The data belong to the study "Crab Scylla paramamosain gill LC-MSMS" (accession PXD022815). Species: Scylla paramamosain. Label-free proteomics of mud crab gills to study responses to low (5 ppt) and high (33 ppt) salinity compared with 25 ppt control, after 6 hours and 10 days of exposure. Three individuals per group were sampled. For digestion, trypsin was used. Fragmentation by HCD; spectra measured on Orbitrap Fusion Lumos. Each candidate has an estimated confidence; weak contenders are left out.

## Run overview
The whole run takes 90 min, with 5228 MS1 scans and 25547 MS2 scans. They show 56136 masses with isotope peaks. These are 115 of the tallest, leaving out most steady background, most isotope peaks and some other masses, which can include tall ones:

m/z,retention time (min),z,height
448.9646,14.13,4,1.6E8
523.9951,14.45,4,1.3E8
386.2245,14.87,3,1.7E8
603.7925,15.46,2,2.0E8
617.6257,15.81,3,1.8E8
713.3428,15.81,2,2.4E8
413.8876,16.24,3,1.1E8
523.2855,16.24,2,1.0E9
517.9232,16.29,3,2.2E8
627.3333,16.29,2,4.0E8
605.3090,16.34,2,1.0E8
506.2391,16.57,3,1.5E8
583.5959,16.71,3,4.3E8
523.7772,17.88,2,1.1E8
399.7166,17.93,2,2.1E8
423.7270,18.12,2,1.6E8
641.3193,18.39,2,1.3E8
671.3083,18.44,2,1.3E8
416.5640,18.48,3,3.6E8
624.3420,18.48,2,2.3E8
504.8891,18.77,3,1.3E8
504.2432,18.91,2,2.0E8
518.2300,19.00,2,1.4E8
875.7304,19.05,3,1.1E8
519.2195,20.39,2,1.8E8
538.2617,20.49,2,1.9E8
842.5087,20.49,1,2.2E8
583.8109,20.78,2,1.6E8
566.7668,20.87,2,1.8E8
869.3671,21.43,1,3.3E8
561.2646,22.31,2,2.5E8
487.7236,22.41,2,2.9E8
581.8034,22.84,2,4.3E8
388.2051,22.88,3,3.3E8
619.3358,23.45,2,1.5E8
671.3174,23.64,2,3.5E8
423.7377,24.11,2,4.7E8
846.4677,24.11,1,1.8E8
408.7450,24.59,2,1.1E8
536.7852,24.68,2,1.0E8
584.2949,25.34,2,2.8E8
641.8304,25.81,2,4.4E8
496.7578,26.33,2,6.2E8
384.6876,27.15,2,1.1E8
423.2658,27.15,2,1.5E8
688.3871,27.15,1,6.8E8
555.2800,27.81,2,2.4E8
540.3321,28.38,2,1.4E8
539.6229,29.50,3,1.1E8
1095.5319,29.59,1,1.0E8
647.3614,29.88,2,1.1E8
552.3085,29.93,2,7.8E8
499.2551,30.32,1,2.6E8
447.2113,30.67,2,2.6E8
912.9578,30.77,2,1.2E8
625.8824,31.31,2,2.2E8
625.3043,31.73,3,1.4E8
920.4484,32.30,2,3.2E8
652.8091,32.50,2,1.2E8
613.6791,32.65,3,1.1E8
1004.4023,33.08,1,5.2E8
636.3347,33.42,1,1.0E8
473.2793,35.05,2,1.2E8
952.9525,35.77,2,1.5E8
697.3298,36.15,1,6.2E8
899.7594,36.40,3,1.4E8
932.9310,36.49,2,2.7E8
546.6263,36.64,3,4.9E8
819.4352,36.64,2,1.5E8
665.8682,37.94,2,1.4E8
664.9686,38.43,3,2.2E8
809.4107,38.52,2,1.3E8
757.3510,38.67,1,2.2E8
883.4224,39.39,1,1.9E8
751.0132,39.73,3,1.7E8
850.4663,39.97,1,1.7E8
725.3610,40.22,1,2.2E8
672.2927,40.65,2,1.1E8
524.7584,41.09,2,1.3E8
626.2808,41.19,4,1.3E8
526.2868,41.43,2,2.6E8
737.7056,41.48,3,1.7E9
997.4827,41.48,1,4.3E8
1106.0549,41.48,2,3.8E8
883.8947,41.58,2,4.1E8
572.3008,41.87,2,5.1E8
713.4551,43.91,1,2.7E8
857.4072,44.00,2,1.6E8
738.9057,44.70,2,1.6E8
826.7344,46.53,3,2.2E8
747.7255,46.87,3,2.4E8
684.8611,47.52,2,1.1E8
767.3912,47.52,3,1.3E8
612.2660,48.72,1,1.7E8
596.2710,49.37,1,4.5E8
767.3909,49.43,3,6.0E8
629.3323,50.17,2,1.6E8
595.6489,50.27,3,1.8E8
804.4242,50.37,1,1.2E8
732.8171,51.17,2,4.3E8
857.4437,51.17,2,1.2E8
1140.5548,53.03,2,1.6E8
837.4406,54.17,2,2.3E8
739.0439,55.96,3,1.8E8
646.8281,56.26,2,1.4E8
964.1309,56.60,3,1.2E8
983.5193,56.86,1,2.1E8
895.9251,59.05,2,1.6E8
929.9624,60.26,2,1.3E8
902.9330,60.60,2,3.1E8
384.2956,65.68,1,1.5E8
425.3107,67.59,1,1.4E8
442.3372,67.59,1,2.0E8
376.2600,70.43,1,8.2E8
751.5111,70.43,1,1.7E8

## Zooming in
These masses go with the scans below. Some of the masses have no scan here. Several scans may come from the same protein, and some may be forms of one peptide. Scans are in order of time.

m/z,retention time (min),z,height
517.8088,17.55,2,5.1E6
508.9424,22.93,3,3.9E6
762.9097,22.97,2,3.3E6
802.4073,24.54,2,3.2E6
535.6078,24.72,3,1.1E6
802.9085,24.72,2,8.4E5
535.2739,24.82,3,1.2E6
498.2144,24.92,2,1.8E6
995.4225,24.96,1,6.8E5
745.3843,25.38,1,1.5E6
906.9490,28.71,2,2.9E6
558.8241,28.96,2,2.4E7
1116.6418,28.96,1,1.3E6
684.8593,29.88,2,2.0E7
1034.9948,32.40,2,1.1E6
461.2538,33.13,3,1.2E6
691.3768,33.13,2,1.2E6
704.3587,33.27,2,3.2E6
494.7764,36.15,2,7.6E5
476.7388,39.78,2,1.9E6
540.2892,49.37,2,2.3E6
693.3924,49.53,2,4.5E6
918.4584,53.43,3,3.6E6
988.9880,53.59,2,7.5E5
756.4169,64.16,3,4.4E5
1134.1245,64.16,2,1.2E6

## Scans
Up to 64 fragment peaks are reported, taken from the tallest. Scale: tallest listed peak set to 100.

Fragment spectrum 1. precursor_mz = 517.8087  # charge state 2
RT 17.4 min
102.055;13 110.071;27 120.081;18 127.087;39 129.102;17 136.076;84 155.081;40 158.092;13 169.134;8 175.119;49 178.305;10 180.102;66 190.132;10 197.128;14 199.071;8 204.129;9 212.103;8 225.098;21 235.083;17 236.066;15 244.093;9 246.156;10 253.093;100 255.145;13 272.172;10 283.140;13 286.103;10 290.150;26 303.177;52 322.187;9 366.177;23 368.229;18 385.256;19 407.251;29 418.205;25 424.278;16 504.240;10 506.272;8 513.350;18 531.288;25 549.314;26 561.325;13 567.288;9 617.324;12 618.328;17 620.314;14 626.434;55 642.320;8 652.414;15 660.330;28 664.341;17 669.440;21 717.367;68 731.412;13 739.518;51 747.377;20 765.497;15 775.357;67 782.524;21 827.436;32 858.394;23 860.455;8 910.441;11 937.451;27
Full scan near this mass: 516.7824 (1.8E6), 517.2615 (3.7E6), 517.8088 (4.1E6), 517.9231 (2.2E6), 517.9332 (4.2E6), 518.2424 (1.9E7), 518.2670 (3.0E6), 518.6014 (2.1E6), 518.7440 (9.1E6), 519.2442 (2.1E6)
Annotation:
175.119	y1+
385.256	y3+
669.440	y5+
782.524	y6+
253.093	b2+
366.177	b3+
158.092	y1-NH3+
368.229	y3-NH3+
652.414	y5-NH3+
765.497	y6-NH3+
235.083	b2-H2O+
225.098	a2+
110.071	imm H
Peptide call: DHIIK[Carbamyl]PIR
Conf.: toss-up, 45%
Other possibilities: none
Source protein: Alpha-2-macroglobulin (O3P69_017494, A0AAW0TXI7), if the peptide is right

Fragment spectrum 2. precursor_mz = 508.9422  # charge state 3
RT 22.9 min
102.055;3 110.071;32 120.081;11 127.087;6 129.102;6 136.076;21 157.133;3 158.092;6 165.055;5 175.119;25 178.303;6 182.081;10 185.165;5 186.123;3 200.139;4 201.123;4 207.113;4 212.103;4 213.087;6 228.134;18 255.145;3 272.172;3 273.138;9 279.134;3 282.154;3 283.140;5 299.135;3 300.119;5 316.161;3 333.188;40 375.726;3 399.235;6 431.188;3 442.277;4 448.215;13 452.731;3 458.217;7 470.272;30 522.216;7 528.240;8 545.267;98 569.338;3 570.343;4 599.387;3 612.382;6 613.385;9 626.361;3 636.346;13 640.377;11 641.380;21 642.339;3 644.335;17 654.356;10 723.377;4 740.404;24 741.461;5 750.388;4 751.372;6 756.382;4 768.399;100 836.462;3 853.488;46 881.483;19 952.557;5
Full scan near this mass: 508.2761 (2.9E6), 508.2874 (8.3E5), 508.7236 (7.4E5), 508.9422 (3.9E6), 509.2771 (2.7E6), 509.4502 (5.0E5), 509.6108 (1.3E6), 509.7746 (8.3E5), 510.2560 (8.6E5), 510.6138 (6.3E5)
Annotation:
175.119	y1+
333.188	y3+
448.215	y4+
545.267	y5+
273.138	y5++
644.335	y6+
399.235	b3+
470.272	b4+
654.356	b6+
768.399	b7+
881.483	b8+
158.092	y1-NH3+
316.161	y3-NH3+
431.188	y4-NH3+
528.240	y5-NH3+
127.087	b2-NH3++
636.346	b6-H2O+
750.388	b7-H2O+
751.372	b7-NH3+
442.277	a4+
626.361	a6+
740.404	a7+
853.488	a8+
200.139	internal-NI-CO
213.087	internal-PD
228.134	internal-NI
299.135	internal-PSN
300.119	internal-PDS
102.055	imm E
Peptide call: RLEAPSNIVPDSAR
Conf.: near certain, 99%
Other possibilities: none
Source protein: Alpha-2-macroglobulin (O3P69_017494, A0AAW0TXI7)

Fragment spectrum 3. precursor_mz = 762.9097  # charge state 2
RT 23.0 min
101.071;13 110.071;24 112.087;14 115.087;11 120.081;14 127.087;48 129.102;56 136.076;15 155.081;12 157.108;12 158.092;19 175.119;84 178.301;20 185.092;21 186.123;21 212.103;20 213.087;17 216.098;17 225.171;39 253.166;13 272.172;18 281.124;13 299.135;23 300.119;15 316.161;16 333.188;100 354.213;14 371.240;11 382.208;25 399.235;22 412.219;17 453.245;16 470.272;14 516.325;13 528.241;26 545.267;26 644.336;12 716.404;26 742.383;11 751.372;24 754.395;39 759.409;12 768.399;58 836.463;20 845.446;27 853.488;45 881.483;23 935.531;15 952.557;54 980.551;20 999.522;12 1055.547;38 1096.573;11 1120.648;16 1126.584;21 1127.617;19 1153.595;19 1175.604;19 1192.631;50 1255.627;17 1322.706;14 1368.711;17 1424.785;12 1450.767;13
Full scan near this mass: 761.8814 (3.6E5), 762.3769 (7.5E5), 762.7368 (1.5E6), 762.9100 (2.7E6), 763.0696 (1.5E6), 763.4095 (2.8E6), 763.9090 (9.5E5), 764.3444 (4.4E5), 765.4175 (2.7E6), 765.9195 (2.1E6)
Same neutral mass as scan 2, at another charge and at about the same time. The peaks in common include that scan's b3+, b4+, b7+, b8+, y1+, y3+, y5+ and y6+.
Annotation:
175.119	y1+
333.188	y3+
545.267	y5+
644.336	y6+
1055.547	y10+
1126.584	y11+
1255.627	y12+
1368.711	y13+
399.235	b3+
470.272	b4+
768.399	b7+
881.483	b8+
980.551	b9+
1192.631	b11+
157.108	y1-H2O+
158.092	y1-NH3+
316.161	y3-NH3+
528.241	y5-NH3+
253.166	b2-NH3+
382.208	b3-NH3+
453.245	b4-NH3+
751.372	b7-NH3+
1175.604	b11-NH3+
371.240	a3+
853.488	a8+
952.557	a9+
754.395	parent-NH3++
185.092	internal-PS
213.087	internal-PD
281.124	internal-PSN-H2O
299.135	internal-PSN
300.119	internal-PDS
412.219	internal-PSNI
112.087	imm R-NH3
Peptide call: RLEAPSNIVPDSAR
Conf.: near certain, 99%
Other possibilities: none
Source protein: Alpha-2-macroglobulin (O3P69_017494, A0AAW0TXI7)

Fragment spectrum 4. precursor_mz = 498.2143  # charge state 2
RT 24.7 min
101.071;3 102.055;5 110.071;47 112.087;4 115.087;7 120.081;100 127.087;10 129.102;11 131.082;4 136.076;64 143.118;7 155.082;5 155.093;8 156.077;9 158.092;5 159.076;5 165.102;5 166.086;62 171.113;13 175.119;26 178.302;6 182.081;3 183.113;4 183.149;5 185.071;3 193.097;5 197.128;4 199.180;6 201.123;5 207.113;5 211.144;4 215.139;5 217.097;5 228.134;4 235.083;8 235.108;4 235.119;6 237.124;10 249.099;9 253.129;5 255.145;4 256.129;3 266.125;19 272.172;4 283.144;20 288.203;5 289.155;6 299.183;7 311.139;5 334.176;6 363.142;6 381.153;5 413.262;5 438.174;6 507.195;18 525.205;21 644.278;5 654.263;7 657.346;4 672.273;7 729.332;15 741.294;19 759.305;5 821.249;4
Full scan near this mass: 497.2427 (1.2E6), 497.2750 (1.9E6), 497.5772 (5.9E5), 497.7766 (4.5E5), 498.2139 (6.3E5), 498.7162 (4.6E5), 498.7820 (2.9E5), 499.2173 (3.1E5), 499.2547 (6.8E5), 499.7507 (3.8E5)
Annotation:
166.086	y1+
237.124	y2+
266.125	b2+
381.153	b3+
438.174	b4+
525.205	b5+
672.273	b6+
759.305	b7+
249.099	b2-NH3+
363.142	b3-H2O+
507.195	b5-H2O+
654.263	b6-H2O+
741.294	b7-H2O+
644.278	a6+
131.082	internal-SA-CO
159.076	internal-SA
207.113	internal-SF-CO
217.097	internal-SF-H2O
235.108	internal-SF
101.071	imm Q
110.071	imm H
120.081	imm F
Peptide call: HQDGSFSAF
Conf.: near certain, 99%
Other possibilities: none
Source protein: Alpha-2-macroglobulin (O3P69_017494, A0AAW0TXI7)

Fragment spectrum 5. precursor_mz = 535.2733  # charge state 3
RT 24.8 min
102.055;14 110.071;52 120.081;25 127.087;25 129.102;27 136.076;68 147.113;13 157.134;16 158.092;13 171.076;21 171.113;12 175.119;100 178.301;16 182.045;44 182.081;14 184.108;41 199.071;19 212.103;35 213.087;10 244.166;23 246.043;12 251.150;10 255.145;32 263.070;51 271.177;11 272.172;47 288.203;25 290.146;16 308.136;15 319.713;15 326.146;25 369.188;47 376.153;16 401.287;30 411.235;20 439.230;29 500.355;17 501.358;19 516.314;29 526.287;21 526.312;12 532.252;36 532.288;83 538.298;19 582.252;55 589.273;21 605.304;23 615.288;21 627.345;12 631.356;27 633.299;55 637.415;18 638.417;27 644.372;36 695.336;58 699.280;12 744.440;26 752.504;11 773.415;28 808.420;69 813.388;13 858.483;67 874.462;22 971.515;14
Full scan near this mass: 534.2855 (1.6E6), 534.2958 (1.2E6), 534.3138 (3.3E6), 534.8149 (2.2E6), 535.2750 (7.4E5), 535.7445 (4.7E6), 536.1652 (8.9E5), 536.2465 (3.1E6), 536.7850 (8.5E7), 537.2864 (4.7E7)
Annotation:
175.119	y1+
288.203	y2+
401.287	y3+
516.314	y4+
644.372	y5+
773.415	y6+
874.462	y7+
971.515	y8+
369.188	b3+
532.252	b4+
633.299	b5+
158.092	y1-NH3+
271.177	y2-NH3+
627.345	y5-NH3+
615.288	b5-H2O+
813.388	b7-H2O+
605.304	a5+
102.055	imm E
136.076	imm Y
Peptide call: RPDYTPTEQDILR
Conf.: near certain, 99%
Other possibilities: none
Source protein: Guanine nucleotide-binding protein G(s) subunit alpha (O3P69_017937, A0AAW0THT4)
Another precursor seems to contribute: DM[Oxidation]LLYEDR/2 at m/z 535.74, with b2+ 263.070, y2+ 290.146, b3+ 376.153, y4+ 582.252, y5+ 695.336, y6+ 808.420

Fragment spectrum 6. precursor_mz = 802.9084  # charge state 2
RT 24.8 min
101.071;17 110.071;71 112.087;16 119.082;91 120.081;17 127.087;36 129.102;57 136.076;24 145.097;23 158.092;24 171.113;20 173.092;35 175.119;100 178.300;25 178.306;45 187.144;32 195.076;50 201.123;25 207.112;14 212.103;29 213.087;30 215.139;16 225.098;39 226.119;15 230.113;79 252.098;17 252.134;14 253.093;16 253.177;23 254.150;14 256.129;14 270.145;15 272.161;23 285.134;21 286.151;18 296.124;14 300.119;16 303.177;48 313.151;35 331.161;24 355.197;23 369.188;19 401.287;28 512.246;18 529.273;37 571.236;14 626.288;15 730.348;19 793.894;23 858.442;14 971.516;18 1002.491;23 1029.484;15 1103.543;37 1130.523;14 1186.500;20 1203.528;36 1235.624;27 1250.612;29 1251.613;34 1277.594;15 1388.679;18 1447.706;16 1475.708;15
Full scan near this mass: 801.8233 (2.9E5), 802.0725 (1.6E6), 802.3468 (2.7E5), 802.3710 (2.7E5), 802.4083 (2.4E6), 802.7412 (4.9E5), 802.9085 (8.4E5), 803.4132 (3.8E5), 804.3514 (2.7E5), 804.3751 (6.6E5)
Annotation:
175.119	y1+
401.287	y3+
971.516	y8+
1235.624	y10+
1447.706	y12+
369.188	b3+
730.348	b6+
1203.528	b10+
158.092	y1-NH3+
1186.500	b10-NH3+
793.894	parent-NH3++
571.236	internal-PTEQD
101.071	imm Q
112.087	imm R-NH3
136.076	imm Y
Peptide call: RPDYTPTEQDILR at M+1
Conf.: near certain, 99%
Other possibilities: none
Source protein: Guanine nucleotide-binding protein G(s) subunit alpha (O3P69_017937, A0AAW0THT4)

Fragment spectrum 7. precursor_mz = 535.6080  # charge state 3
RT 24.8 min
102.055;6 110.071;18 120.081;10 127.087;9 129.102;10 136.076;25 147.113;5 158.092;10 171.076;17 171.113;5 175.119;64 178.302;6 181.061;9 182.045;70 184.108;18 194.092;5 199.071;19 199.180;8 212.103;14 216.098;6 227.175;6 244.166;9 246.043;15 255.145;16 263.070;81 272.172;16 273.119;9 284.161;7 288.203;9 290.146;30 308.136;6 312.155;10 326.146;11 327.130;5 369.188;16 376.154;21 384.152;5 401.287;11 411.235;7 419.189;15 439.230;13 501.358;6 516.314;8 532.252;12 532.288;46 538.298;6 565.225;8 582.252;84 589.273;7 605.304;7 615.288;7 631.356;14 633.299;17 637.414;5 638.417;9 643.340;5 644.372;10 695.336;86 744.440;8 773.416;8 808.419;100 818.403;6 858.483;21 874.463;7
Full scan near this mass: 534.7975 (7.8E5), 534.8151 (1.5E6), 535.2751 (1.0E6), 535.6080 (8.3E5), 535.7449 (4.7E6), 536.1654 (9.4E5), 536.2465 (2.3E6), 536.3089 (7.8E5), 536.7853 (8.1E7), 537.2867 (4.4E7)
Annotation:
175.119	y1+
288.203	y2+
401.287	y3+
516.314	y4+
644.372	y5+
773.416	y6+
874.463	y7+
369.188	b3+
532.252	b4+
633.299	b5+
158.092	y1-NH3+
615.288	b5-H2O+
605.304	a5+
102.055	imm E
136.076	imm Y
Peptide call: RPDYTPTEQDILR at M+1
Conf.: near certain, 99%
Other possibilities: none
Source protein: Guanine nucleotide-binding protein G(s) subunit alpha (O3P69_017937, A0AAW0THT4)

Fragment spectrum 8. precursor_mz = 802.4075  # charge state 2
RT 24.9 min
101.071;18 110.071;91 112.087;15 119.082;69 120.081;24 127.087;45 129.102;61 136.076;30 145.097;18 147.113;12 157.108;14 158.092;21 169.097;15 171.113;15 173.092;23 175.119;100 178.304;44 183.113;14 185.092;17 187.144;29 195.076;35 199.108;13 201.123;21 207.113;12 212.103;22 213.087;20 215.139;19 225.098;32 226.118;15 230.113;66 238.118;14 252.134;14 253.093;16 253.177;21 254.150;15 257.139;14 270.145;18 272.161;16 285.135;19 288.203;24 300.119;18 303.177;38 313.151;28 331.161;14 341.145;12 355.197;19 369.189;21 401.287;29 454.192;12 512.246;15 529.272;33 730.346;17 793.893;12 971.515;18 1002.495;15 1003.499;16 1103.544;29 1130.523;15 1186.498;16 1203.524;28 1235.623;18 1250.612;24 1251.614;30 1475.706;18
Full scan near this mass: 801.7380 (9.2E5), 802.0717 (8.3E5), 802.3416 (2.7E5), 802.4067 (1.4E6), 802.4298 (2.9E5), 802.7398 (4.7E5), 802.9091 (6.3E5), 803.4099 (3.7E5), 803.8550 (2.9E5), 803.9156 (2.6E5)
The same neutral mass as scan 5, in a different charge state and at about the same time. Recurring here: that scan's b3+, y1+, y2+, y3+ and y8+.
Annotation:
175.119	y1+
288.203	y2+
401.287	y3+
971.515	y8+
1235.623	y10+
369.189	b3+
730.346	b6+
1203.524	b10+
157.108	y1-H2O+
158.092	y1-NH3+
1186.498	b10-NH3+
793.893	parent-NH3++
101.071	imm Q
112.087	imm R-NH3
136.076	imm Y
Peptide call: RPDYTPTEQDILR
Conf.: near certain, 99%
Other possibilities: none
Source protein: Guanine nucleotide-binding protein G(s) subunit alpha (O3P69_017937, A0AAW0THT4)

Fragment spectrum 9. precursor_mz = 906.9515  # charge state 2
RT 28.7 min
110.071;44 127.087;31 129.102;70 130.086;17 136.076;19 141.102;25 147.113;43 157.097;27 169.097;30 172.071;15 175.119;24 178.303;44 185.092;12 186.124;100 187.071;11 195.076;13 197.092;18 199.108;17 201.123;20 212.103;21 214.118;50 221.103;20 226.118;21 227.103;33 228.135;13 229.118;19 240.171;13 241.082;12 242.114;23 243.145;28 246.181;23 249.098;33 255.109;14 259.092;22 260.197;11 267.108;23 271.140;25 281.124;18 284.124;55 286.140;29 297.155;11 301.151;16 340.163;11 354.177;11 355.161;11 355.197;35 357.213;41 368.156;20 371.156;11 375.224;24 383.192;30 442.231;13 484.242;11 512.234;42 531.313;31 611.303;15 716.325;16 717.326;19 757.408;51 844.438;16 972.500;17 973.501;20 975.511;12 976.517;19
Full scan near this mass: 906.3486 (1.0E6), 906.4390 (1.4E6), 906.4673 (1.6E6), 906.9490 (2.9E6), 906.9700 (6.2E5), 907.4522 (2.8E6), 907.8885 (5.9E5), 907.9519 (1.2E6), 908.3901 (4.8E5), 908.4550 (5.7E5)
Annotation:
147.113	y1+
246.181	y2+
375.224	y3+
531.313	y5+
757.408	y7+
844.438	y8+
972.500	y10+
214.118	b2+
271.140	b3+
129.102	y1-H2O+
130.086	y1-NH3+
357.213	y3-H2O+
197.092	b2-NH3+
368.156	b5-NH3+
186.124	a2+
243.145	a3+
172.071	internal-GGG
228.135	internal-VGA
284.124	internal-PEG
286.140	internal-GVE
371.156	internal-SPEG
383.192	internal-PEGV
512.234	internal-PEGVE
611.303	internal-PEGVEV
973.501	y10+ isotope
Peptide call: NVGGGVEEVGASPEGVEVK
Conf.: near certain, 99%
Other possibilities: none
Source protein: Alpha-2-macroglobulin (O3P69_017494, A0AAW0TXI7)

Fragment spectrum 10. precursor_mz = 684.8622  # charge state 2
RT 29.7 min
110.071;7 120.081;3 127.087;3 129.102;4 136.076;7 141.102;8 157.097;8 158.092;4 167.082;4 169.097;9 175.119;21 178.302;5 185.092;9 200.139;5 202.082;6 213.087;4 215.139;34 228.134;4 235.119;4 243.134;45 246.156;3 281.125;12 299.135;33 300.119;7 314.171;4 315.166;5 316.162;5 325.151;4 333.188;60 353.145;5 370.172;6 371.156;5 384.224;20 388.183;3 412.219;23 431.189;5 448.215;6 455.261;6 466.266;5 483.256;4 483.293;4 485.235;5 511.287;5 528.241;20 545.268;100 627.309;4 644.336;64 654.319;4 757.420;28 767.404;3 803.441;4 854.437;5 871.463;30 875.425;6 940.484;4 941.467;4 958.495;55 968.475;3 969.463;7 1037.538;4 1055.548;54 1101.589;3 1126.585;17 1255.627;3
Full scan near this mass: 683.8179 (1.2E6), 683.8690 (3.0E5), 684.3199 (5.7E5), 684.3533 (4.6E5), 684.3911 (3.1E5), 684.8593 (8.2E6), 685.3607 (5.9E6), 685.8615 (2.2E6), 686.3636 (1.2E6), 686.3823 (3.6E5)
Against scan 2, this peptide measures about 156.09 Da lighter. Recurring here: that scan's y1+, y3+, y4+, y5+ and y6+. Shifted by that mass: that scan's b3+ to 243.134 (b2+ here), b4+ to 314.171 (b3+ here).
Annotation:
175.119	y1+
246.156	y2+
333.188	y3+
448.215	y4+
545.268	y5+
644.336	y6+
757.420	y7+
871.463	y8+
958.495	y9+
1055.548	y10+
1126.585	y11+
1255.627	y12+
243.134	b2+
314.171	b3+
158.092	y1-NH3+
316.162	y3-NH3+
431.189	y4-NH3+
528.241	y5-NH3+
627.309	y6-NH3+
854.437	y8-NH3+
940.484	y9-H2O+
941.467	y9-NH3+
1037.538	y10-H2O+
215.139	a2+
141.102	internal-AP-CO
157.097	internal-PS-CO
167.082	internal-PS-H2O
169.097	internal-AP
185.092	internal-PS
200.139	internal-NI-CO
202.082	internal-SN
213.087	internal-PD
228.134	internal-NI
281.125	internal-PSN-H2O
299.135	internal-PSN
300.119	internal-PDS
315.166	internal-SNI
370.172	internal-APSN
371.156	internal-PDSA
412.219	internal-PSNI
511.287	internal-PSNIV
Peptide call: LEAPSNIVPDSAR
Conf.: near certain, 99%
Other possibilities: none
Source protein: Alpha-2-macroglobulin (O3P69_017494, A0AAW0TXI7)

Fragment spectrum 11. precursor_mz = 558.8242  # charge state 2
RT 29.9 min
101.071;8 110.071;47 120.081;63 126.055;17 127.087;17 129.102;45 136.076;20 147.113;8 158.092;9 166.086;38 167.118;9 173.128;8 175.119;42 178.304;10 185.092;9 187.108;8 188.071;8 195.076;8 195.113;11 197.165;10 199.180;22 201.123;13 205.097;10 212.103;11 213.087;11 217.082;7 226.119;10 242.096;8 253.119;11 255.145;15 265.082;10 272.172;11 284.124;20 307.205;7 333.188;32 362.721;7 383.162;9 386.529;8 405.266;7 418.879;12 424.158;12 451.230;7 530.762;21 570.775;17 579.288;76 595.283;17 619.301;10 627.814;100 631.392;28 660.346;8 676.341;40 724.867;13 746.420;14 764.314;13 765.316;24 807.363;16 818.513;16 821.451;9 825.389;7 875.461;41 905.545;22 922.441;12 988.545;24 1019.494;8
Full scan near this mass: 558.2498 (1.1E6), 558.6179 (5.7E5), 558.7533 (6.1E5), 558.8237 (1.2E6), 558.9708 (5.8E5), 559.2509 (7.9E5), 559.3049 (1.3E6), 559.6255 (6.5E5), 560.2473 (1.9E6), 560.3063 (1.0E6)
Annotation:
175.119	y1+
272.172	y2+
631.392	y5+
746.420	y6+
875.461	y7+
988.545	y8+
158.092	y1-NH3+
255.145	y2-NH3+
120.081	imm F
Peptide call: KIEDFVLPR
Conf.: near certain, 99%
Other possibilities: none
Source protein: Alpha-2-macroglobulin (O3P69_017494, A0AAW0TXI7)

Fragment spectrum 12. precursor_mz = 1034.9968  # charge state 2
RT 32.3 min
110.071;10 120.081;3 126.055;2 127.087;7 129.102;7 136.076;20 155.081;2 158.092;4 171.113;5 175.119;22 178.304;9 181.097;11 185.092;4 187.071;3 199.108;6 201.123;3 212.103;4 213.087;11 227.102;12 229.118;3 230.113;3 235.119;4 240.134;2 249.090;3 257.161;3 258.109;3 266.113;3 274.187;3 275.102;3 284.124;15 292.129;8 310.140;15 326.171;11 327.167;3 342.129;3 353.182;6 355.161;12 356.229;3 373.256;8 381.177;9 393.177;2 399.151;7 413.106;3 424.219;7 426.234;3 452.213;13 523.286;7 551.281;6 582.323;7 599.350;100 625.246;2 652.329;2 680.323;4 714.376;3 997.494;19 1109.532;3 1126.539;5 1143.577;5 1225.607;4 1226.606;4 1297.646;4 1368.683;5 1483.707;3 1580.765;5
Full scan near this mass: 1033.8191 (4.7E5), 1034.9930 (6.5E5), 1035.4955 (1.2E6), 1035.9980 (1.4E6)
Annotation:
175.119	y1+
274.187	y2+
373.256	y3+
599.350	y5+
714.376	y6+
997.494	y9+
1126.539	y10+
1225.607	y11+
292.129	b2+
393.177	b3+
158.092	y1-NH3+
257.161	y2-NH3+
356.229	y3-NH3+
582.323	y5-NH3+
275.102	b2-NH3+
127.087	internal-PG-CO
155.081	internal-PG
171.113	internal-AV
181.097	internal-TP-H2O
185.092	internal-PD-CO
187.071	internal-DA
199.108	internal-TP
201.123	internal-VE-CO
212.103	internal-QT-H2O
213.087	internal-PD
227.102	internal-EP
229.118	internal-VE
230.113	internal-QT
258.109	internal-DAA
284.124	internal-PDA
310.140	internal-PPD
326.171	internal-VEP
327.167	internal-QTP
342.129	internal-EDP
355.161	internal-PDAA
381.177	internal-PPDA
399.151	internal-PGED
424.219	internal-QTPP
452.213	internal-PPDAA
551.281	internal-PPDAAV
625.246	internal-PGEDPE
136.076	imm Y
1226.606	y11+ isotope
Peptide call: YQTPPDAAVEPGEDPEVVR
Conf.: near certain, 99%
Other possibilities: none
Source protein: Guanine nucleotide-binding protein G(s) subunit alpha (O3P69_017937, A0AAW0THT4)

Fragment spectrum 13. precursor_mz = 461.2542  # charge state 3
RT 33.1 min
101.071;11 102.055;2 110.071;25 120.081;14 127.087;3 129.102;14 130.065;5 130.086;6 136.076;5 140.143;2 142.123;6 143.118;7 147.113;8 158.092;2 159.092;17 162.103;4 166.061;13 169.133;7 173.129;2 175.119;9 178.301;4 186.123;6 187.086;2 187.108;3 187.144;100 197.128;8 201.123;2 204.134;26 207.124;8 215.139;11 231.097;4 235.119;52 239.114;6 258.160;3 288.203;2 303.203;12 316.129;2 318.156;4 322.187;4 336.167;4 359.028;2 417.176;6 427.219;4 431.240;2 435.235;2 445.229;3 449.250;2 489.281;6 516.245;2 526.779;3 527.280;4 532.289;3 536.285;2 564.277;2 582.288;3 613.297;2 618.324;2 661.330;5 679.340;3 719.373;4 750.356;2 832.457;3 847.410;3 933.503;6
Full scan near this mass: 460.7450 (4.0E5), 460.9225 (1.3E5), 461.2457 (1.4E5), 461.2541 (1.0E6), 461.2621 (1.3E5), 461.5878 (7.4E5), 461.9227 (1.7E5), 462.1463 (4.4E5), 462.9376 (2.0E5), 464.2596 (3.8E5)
Annotation:
147.113	y1+
204.134	y2+
303.203	y3+
489.281	y4+
618.324	y5+
719.373	y6+
832.457	y7+
933.503	y8+
215.139	b2+
449.250	b4+
129.102	y1-H2O+
130.086	y1-NH3+
186.123	y2-H2O+
187.108	y2-NH3+
526.779	y9-H2O++
197.128	b2-H2O+
431.240	b4-H2O+
532.289	b5-H2O+
187.144	a2+
207.124	internal-PH-CO
231.097	internal-TE
235.119	internal-PH
239.114	internal-HT
316.129	internal-EW
318.156	internal-PHT-H2O
336.167	internal-PHT
417.176	internal-TEW
445.229	internal-TITE
516.245	internal-TEWV
679.340	internal-PHTITE
102.055	imm E
110.071	imm H
159.092	imm W
527.280	y9-H2O++ isotope
Peptide call: TLPHTITEWVGK
Conf.: near certain, 99%
Other possibilities: none
Source protein: Alpha-2-macroglobulin (O3P69_017494, A0AAW0TXI7)

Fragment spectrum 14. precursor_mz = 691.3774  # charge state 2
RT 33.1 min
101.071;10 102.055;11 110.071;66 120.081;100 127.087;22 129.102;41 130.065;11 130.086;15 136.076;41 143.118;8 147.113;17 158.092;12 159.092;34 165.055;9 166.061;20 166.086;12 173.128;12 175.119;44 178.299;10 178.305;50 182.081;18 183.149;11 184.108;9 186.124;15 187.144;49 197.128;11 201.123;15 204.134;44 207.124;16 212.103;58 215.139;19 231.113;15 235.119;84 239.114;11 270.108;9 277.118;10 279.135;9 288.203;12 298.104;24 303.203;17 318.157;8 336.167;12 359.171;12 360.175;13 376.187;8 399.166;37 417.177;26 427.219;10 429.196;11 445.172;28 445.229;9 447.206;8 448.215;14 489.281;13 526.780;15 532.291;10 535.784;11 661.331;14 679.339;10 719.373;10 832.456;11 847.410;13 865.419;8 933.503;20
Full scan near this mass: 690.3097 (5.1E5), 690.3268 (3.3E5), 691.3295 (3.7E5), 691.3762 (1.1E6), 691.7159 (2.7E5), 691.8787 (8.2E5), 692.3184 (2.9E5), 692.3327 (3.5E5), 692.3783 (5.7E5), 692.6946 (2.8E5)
Same neutral mass as scan 13, in a different charge state and at about the same time. Recurring here: scan 13's b2+, y1+, y2+, y3+, y4+, y6+, y7+ and y8+.
Annotation:
147.113	y1+
204.134	y2+
303.203	y3+
489.281	y4+
719.373	y6+
832.456	y7+
933.503	y8+
535.784	y9++
215.139	b2+
129.102	y1-H2O+
130.086	y1-NH3+
186.124	y2-H2O+
526.780	y9-H2O++
197.128	b2-H2O+
532.291	b5-H2O+
187.144	a2+
318.157	internal-PHT-H2O
336.167	internal-PHT
399.166	internal-TEW-H2O
417.177	internal-TEW
445.229	internal-TITE
679.339	internal-PHTITE
102.055	imm E
110.071	imm H
159.092	imm W
Peptide call: TLPHTITEWVGK
Conf.: near certain, 99%
Other possibilities: none
Source protein: Alpha-2-macroglobulin (O3P69_017494, A0AAW0TXI7)

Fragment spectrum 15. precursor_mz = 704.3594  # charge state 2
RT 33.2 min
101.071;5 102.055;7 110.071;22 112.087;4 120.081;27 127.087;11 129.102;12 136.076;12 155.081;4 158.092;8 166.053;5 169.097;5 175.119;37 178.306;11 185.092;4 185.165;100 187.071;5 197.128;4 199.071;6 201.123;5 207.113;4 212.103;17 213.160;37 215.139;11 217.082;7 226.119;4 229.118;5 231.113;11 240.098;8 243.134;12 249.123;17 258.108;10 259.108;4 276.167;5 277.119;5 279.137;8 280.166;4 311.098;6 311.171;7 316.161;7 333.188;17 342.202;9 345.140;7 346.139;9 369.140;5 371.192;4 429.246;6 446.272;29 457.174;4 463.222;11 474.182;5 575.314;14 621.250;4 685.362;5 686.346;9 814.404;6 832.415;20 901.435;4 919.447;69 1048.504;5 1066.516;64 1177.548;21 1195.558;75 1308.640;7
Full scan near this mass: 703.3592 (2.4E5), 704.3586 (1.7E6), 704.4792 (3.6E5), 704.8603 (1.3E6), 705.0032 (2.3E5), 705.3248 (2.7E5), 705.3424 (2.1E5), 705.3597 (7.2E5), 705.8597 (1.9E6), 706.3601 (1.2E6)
Annotation:
175.119	y1+
276.167	y2+
333.188	y3+
446.272	y4+
575.314	y5+
832.415	y7+
919.447	y8+
1066.516	y9+
1195.558	y10+
1308.640	y11+
213.160	b2+
342.202	b3+
158.092	y1-NH3+
316.161	y3-NH3+
429.246	y4-NH3+
685.362	y6-H2O+
686.346	y6-NH3+
814.404	y7-H2O+
901.435	y8-H2O+
1048.504	y9-H2O+
1177.548	y10-H2O+
185.165	a2+
199.071	internal-SE-H2O
215.139	internal-IE-CO
217.082	internal-SE
240.098	internal-EQ-H2O
243.134	internal-IE
249.123	internal-EF-CO
258.108	internal-EQ
259.108	internal-EF-H2O
277.119	internal-EF
345.140	internal-SEQ
371.192	internal-QEL
474.182	internal-SEQE
101.071	imm Q
102.055	imm E
112.087	imm R-NH3
120.081	imm F
Peptide call: VIEFSEQELGTR
Conf.: near certain, 99%
Other possibilities: none
Source protein: Innexin (inx, A0AAW0SY36)

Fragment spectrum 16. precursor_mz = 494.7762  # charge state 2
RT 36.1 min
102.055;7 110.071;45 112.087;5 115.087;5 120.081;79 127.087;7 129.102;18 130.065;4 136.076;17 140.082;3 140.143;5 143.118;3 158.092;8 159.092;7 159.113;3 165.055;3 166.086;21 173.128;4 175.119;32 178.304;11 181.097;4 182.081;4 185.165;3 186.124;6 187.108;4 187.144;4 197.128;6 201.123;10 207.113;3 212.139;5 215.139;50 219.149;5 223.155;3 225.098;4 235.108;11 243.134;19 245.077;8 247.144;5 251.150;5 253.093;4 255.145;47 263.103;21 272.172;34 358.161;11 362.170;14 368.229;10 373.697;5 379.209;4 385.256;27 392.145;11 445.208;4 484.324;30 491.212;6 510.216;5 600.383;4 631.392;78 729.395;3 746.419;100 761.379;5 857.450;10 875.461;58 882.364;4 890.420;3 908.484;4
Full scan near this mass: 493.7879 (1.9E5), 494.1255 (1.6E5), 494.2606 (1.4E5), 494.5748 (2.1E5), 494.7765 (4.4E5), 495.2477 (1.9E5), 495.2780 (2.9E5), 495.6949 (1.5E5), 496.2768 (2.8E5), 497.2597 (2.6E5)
Against scan 11, the neutral mass is about 128.10 Da lighter. The peaks in common include that scan's y1+, y2+, y5+, y6+ and y7+.
Annotation:
175.119	y1+
272.172	y2+
385.256	y3+
484.324	y4+
631.392	y5+
746.419	y6+
875.461	y7+
243.134	b2+
358.161	b3+
158.092	y1-NH3+
255.145	y2-NH3+
368.229	y3-NH3+
729.395	y6-NH3+
857.450	y7-H2O+
215.139	a2+
219.149	internal-FV-CO
235.108	internal-DF-CO
245.077	internal-ED
247.144	internal-FV
263.103	internal-DF
362.170	internal-DFV
392.145	internal-EDF
491.212	internal-EDFV
102.055	imm E
112.087	imm R-NH3
120.081	imm F
Peptide call: IEDFVLPR
Conf.: near certain, 99%
Other possibilities: none
Source protein: Alpha-2-macroglobulin (O3P69_017494, A0AAW0TXI7)

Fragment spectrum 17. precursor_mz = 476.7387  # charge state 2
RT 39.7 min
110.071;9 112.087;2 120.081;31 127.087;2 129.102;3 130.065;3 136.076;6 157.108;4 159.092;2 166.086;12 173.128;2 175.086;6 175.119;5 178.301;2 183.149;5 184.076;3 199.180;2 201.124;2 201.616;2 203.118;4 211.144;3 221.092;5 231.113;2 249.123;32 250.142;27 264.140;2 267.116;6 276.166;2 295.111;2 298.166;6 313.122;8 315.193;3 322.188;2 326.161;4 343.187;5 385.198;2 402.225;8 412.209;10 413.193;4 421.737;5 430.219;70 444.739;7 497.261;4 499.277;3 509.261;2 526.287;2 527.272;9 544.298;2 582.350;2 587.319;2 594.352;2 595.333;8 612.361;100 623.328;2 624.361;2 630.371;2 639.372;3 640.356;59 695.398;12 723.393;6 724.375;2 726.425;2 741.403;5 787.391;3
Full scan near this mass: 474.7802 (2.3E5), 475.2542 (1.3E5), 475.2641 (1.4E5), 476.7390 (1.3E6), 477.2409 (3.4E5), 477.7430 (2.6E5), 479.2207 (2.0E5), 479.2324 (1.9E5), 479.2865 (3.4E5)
Annotation:
166.086	y1+
313.122	y2+
343.187	b2+
430.219	b3+
527.272	b4+
264.140	b4++
640.356	b5+
787.391	b6+
249.123	y2-CH4SO+
295.111	y2-H2O+
326.161	b2-NH3+
412.209	b3-H2O+
413.193	b3-NH3+
509.261	b4-H2O+
623.328	b5-NH3+
723.393	b6-CH4SO+
385.198	b6-H2O++
315.193	a2+
402.225	a3+
499.277	a4+
612.361	a5+
444.739	parent-CH4SO++
183.149	internal-PI-CO
211.144	internal-PI
112.087	imm R-NH3
120.081	imm F
159.092	imm W
Peptide call: RWSPIM[Oxidation]F
Conf.: near certain, 98%
Other possibilities: none
Source protein: Alpha-2-macroglobulin (O3P69_017494, A0AAW0TXI7)

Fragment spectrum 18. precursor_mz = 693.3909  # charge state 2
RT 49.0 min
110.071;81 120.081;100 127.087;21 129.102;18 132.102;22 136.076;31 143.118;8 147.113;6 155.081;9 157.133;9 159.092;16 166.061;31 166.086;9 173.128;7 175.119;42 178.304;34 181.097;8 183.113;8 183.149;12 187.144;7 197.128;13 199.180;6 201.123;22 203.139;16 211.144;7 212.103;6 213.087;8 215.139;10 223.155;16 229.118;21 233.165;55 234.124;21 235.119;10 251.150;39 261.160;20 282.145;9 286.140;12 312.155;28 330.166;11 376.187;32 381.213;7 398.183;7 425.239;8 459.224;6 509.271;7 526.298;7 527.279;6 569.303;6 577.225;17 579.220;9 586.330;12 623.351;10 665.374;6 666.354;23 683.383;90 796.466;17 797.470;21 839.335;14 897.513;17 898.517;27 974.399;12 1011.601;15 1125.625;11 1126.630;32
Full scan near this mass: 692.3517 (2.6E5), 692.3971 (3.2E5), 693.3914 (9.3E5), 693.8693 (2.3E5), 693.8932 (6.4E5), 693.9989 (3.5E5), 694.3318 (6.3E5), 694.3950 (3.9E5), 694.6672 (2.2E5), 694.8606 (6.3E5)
Annotation:
175.119	y1+
586.330	y5+
683.383	y6+
796.466	y7+
1125.625	y10+
261.160	b2+
376.187	b3+
897.513	b8+
569.303	y5-NH3+
665.374	y6-H2O+
666.354	y6-NH3+
233.165	a2+
282.145	internal-PPS
312.155	internal-DLT-H2O
330.166	internal-DLT
381.213	internal-PPSV
509.271	internal-PPSVQ
120.081	imm F
Peptide call: FIDLTLPPSVQR
Conf.: near certain, 99%
Other possibilities: none
Source protein: Alpha-2-macroglobulin (O3P69_017494, A0AAW0TXI7)

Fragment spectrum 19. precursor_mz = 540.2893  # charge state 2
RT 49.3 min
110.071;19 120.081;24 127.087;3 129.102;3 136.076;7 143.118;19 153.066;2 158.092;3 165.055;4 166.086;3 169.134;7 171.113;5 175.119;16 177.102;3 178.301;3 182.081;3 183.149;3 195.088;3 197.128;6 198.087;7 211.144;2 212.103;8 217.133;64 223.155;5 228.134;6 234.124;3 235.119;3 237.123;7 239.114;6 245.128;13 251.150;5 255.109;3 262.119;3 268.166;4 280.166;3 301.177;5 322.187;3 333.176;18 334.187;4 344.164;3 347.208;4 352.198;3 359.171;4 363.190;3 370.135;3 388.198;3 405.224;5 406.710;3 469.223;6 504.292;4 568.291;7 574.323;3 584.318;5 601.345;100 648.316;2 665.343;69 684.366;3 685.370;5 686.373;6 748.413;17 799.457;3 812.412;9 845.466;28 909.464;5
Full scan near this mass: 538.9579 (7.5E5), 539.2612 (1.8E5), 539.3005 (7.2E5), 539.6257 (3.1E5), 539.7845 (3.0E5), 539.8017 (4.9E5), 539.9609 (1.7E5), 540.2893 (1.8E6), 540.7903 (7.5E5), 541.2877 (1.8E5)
Annotation:
175.119	y1+
322.187	y2+
469.223	y3+
568.291	y4+
665.343	y5+
333.176	y5++
812.412	y6+
406.710	y6++
909.464	y7+
171.113	b2+
268.166	b3+
158.092	y1-NH3+
405.224	y3-CH4SO+
504.292	y4-CH4SO+
601.345	y5-CH4SO+
648.316	y5-NH3+
301.177	y5-CH4SO++
748.413	y6-CH4SO+
845.466	y7-CH4SO+
143.118	a2+
344.164	internal-PVM[Oxidation]
120.081	imm F
Peptide call: GLPFPVM[Oxidation]FR
Conf.: near certain, 99%
Other possibilities: none
Source protein: Alpha-2-macroglobulin (O3P69_017494, A0AAW0TXI7)

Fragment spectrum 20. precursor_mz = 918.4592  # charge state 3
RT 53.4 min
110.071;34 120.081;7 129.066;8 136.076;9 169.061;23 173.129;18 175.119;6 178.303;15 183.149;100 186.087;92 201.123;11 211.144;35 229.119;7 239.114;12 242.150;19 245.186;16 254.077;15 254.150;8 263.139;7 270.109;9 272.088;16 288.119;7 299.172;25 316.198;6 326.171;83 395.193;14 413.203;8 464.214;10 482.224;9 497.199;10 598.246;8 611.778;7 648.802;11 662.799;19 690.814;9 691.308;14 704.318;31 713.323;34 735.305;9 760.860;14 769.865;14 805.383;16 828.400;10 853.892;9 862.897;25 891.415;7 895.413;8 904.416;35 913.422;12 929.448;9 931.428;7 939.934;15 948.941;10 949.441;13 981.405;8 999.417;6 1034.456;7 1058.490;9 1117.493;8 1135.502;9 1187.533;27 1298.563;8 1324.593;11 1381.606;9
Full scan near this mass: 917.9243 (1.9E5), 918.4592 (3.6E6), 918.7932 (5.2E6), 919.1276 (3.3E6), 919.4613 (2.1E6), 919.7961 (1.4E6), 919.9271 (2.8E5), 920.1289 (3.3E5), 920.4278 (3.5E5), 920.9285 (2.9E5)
Annotation:
245.186	y2+
186.087	b2+
299.172	b3+
828.400	b7+
929.448	b8+
1058.490	b9+
1187.533	b10+
1324.593	b11+
662.799	b11++
713.323	b12++
769.865	b13++
805.383	b14++
862.897	b15++
913.422	b16++
948.941	b17++
169.061	b2-NH3+
704.318	b12-H2O++
760.860	b13-H2O++
853.892	b15-H2O++
904.416	b16-H2O++
939.934	b17-H2O++
173.129	internal-SL-CO
183.149	internal-LP-CO
201.123	internal-SL
211.144	internal-LP
229.119	internal-ID
239.114	internal-TH
242.150	internal-QI
270.109	internal-ADT-H2O
288.119	internal-ADT
326.171	internal-PID
413.203	internal-PIDS
497.199	internal-HTEE
110.071	imm H
136.076	imm Y
949.441	b17++ isotope
Peptide call: GQIQYTHTEEHTLADTALPIDSSLL
Conf.: near certain, 99%
Other possibilities: none
Source protein: Alpha-2-macroglobulin (O3P69_017494, A0AAW0TXI7)

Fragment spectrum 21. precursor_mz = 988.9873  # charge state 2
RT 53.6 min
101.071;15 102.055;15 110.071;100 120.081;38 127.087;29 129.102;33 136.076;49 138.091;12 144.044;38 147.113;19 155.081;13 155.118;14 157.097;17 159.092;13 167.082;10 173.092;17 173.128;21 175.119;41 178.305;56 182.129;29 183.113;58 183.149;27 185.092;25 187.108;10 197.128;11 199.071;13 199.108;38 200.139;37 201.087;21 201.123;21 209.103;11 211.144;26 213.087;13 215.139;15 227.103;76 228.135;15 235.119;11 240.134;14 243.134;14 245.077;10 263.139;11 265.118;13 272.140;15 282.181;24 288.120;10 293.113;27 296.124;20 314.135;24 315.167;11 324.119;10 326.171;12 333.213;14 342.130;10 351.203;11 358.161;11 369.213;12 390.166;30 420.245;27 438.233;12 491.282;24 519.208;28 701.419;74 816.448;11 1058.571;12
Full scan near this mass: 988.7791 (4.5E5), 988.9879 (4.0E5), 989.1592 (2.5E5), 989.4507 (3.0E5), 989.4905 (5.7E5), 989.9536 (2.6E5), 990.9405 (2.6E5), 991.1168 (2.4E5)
Annotation:
147.113	y1+
333.213	y3+
420.245	y4+
491.282	y5+
701.419	y7+
816.448	y8+
1058.571	y10+
201.087	b2+
288.120	b3+
129.102	y1-H2O+
173.092	a2+
102.055	imm E
136.076	imm Y
Peptide call: AESPEYEILEDPLASSVK
Conf.: near certain, 99%
Other possibilities: none
Source protein: Alpha-2-macroglobulin (O3P69_017494, A0AAW0TXI7)

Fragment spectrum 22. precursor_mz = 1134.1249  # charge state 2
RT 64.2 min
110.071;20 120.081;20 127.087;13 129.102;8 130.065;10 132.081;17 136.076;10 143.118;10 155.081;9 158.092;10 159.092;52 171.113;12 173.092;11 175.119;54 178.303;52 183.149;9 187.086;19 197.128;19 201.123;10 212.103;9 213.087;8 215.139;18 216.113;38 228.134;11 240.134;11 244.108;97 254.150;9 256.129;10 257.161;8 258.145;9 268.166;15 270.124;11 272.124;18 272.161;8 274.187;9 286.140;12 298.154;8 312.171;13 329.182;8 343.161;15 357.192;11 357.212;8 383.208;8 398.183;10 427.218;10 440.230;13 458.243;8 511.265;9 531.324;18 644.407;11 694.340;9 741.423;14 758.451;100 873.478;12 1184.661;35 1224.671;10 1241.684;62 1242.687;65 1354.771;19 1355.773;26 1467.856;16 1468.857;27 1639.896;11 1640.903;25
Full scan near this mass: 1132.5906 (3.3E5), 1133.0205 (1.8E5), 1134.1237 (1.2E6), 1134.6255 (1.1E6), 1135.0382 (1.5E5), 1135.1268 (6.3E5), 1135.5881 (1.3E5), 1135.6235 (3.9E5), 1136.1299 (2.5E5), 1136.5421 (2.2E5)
Annotation:
175.119	y1+
274.187	y2+
531.324	y5+
644.407	y6+
758.451	y7+
873.478	y8+
1184.661	y11+
1241.684	y12+
1354.771	y13+
1467.856	y14+
1639.896	y16+
244.108	b2+
357.192	b3+
458.243	b4+
158.092	y1-NH3+
257.161	y2-NH3+
741.423	y7-NH3+
440.230	b4-H2O+
511.265	b5-H2O+
216.113	a2+
127.087	internal-GP-CO
143.118	internal-AV-CO
155.081	internal-GP
171.113	internal-AV
173.092	internal-TA
197.128	internal-IT-H2O
201.123	internal-SL
215.139	internal-IT
228.134	internal-NL
240.134	internal-LGS-H2O
254.150	internal-TAV-H2O
256.129	internal-GPT
258.145	internal-LGS
268.166	internal-LGP
272.124	internal-VGD
272.161	internal-TAV
286.140	internal-GDL
329.182	internal-TAVG
343.161	internal-LDN
357.212	internal-GSLV
427.218	internal-PTLD
159.092	imm W
1242.687	y12+ isotope
1355.773	y13+ isotope
1468.857	y14+ isotope
Peptide call: GWITAVGDLLGPTLDNLGSLVR
Conf.: near certain, 99%
Other possibilities: none
Source protein: Alpha-2-macroglobulin (O3P69_017494, A0AAW0TXI7)

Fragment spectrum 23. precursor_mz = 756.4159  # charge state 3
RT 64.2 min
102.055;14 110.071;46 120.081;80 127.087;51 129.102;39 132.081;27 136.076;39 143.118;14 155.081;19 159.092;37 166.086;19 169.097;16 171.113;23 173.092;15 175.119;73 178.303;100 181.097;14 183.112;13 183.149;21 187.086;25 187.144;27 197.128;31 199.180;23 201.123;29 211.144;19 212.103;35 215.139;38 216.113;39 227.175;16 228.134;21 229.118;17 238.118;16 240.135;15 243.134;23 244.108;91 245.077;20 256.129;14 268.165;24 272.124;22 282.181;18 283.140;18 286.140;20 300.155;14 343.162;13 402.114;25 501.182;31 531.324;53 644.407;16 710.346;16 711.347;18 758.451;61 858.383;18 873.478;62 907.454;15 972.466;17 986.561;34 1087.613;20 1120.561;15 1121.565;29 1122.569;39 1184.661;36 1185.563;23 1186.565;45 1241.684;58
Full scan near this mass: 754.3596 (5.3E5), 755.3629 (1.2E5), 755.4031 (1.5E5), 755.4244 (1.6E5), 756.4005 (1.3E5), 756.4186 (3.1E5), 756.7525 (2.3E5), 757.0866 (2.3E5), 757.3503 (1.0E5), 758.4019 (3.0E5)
The same neutral mass as scan 22, in a different charge state and at about the same time. Shared peaks include that scan's b2+, y1+, y5+, y6+, y7+, y8+, y11+ and y12+.
Annotation:
175.119	y1+
531.324	y5+
644.407	y6+
758.451	y7+
873.478	y8+
986.561	y9+
1087.613	y10+
1184.661	y11+
1241.684	y12+
244.108	b2+
216.113	a2+
228.134	internal-AVG
238.118	internal-GPT-H2O
256.129	internal-GPT
268.165	internal-LGP
272.124	internal-VGD
286.140	internal-GDL
343.162	internal-LDN
159.092	imm W
Peptide call: GWITAVGDLLGPTLDNLGSLVR
Conf.: very likely, 90%
Other possibilities: none
Source protein: Alpha-2-macroglobulin (O3P69_017494, A0AAW0TXI7)

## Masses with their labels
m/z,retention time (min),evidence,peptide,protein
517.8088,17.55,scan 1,DHIIK[Carbamyl]PIR (only a guess),"Alpha-2-macroglobulin (A0AAW0TXI7), if the peptide is right"
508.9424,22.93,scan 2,RLEAPSNIVPDSAR,Alpha-2-macroglobulin (A0AAW0TXI7)
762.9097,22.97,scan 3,RLEAPSNIVPDSAR,Alpha-2-macroglobulin (A0AAW0TXI7)
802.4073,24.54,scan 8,RPDYTPTEQDILR,Guanine nucleotide-binding protein G(s) subunit alpha (A0AAW0THT4)
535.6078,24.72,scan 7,RPDYTPTEQDILR at M+1,Guanine nucleotide-binding protein G(s) subunit alpha (A0AAW0THT4)
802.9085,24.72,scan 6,RPDYTPTEQDILR at M+1,Guanine nucleotide-binding protein G(s) subunit alpha (A0AAW0THT4)
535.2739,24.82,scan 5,RPDYTPTEQDILR,Guanine nucleotide-binding protein G(s) subunit alpha (A0AAW0THT4)
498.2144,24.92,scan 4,HQDGSFSAF,Alpha-2-macroglobulin (A0AAW0TXI7)
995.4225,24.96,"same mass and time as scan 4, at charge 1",HQDGSFSAF,Alpha-2-macroglobulin (A0AAW0TXI7)
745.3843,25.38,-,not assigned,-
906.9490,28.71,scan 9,NVGGGVEEVGASPEGVEVK,Alpha-2-macroglobulin (A0AAW0TXI7)
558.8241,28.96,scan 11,KIEDFVLPR,Alpha-2-macroglobulin (A0AAW0TXI7)
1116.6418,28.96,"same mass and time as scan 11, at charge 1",KIEDFVLPR,Alpha-2-macroglobulin (A0AAW0TXI7)
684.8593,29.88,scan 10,LEAPSNIVPDSAR,Alpha-2-macroglobulin (A0AAW0TXI7)
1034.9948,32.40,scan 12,YQTPPDAAVEPGEDPEVVR,Guanine nucleotide-binding protein G(s) subunit alpha (A0AAW0THT4)
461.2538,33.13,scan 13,TLPHTITEWVGK,Alpha-2-macroglobulin (A0AAW0TXI7)
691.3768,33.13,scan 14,TLPHTITEWVGK,Alpha-2-macroglobulin (A0AAW0TXI7)
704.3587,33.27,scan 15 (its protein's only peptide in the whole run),VIEFSEQELGTR,inx (rests on one peptide)
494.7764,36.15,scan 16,IEDFVLPR,Alpha-2-macroglobulin (A0AAW0TXI7)
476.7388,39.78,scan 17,RWSPIM[Oxidation]F,Alpha-2-macroglobulin (A0AAW0TXI7)
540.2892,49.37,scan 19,GLPFPVM[Oxidation]FR,Alpha-2-macroglobulin (A0AAW0TXI7)
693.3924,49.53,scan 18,FIDLTLPPSVQR,Alpha-2-macroglobulin (A0AAW0TXI7)
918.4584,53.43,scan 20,GQIQYTHTEEHTLADTALPIDSSLL,Alpha-2-macroglobulin (A0AAW0TXI7)
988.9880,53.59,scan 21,AESPEYEILEDPLASSVK,Alpha-2-macroglobulin (A0AAW0TXI7)
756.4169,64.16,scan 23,GWITAVGDLLGPTLDNLGSLVR,Alpha-2-macroglobulin (A0AAW0TXI7)
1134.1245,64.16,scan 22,GWITAVGDLLGPTLDNLGSLVR,Alpha-2-macroglobulin (A0AAW0TXI7)

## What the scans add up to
- Scans 2, 3, 4, 9, 10, 11, 13, 14, 16, 17, 18, 19, 20, 21, 22 and 23: 13 peptides of Alpha-2-macroglobulin (O3P69_017494, A0AAW0TXI7). These scans cover residues 47-65, 224-232, 421-427, 489-513, 740-748, 804-815, 840-851, 876-893, 984-1019 and 1072-1080 of its 1529 residues. Scan 1 may belong here too.
- Scans 5, 6, 7, 8 and 12: 2 peptides of Guanine nucleotide-binding protein G(s) subunit alpha (O3P69_017937, A0AAW0THT4). These scans cover residues 172-184 and 303-321 of its 379 residues.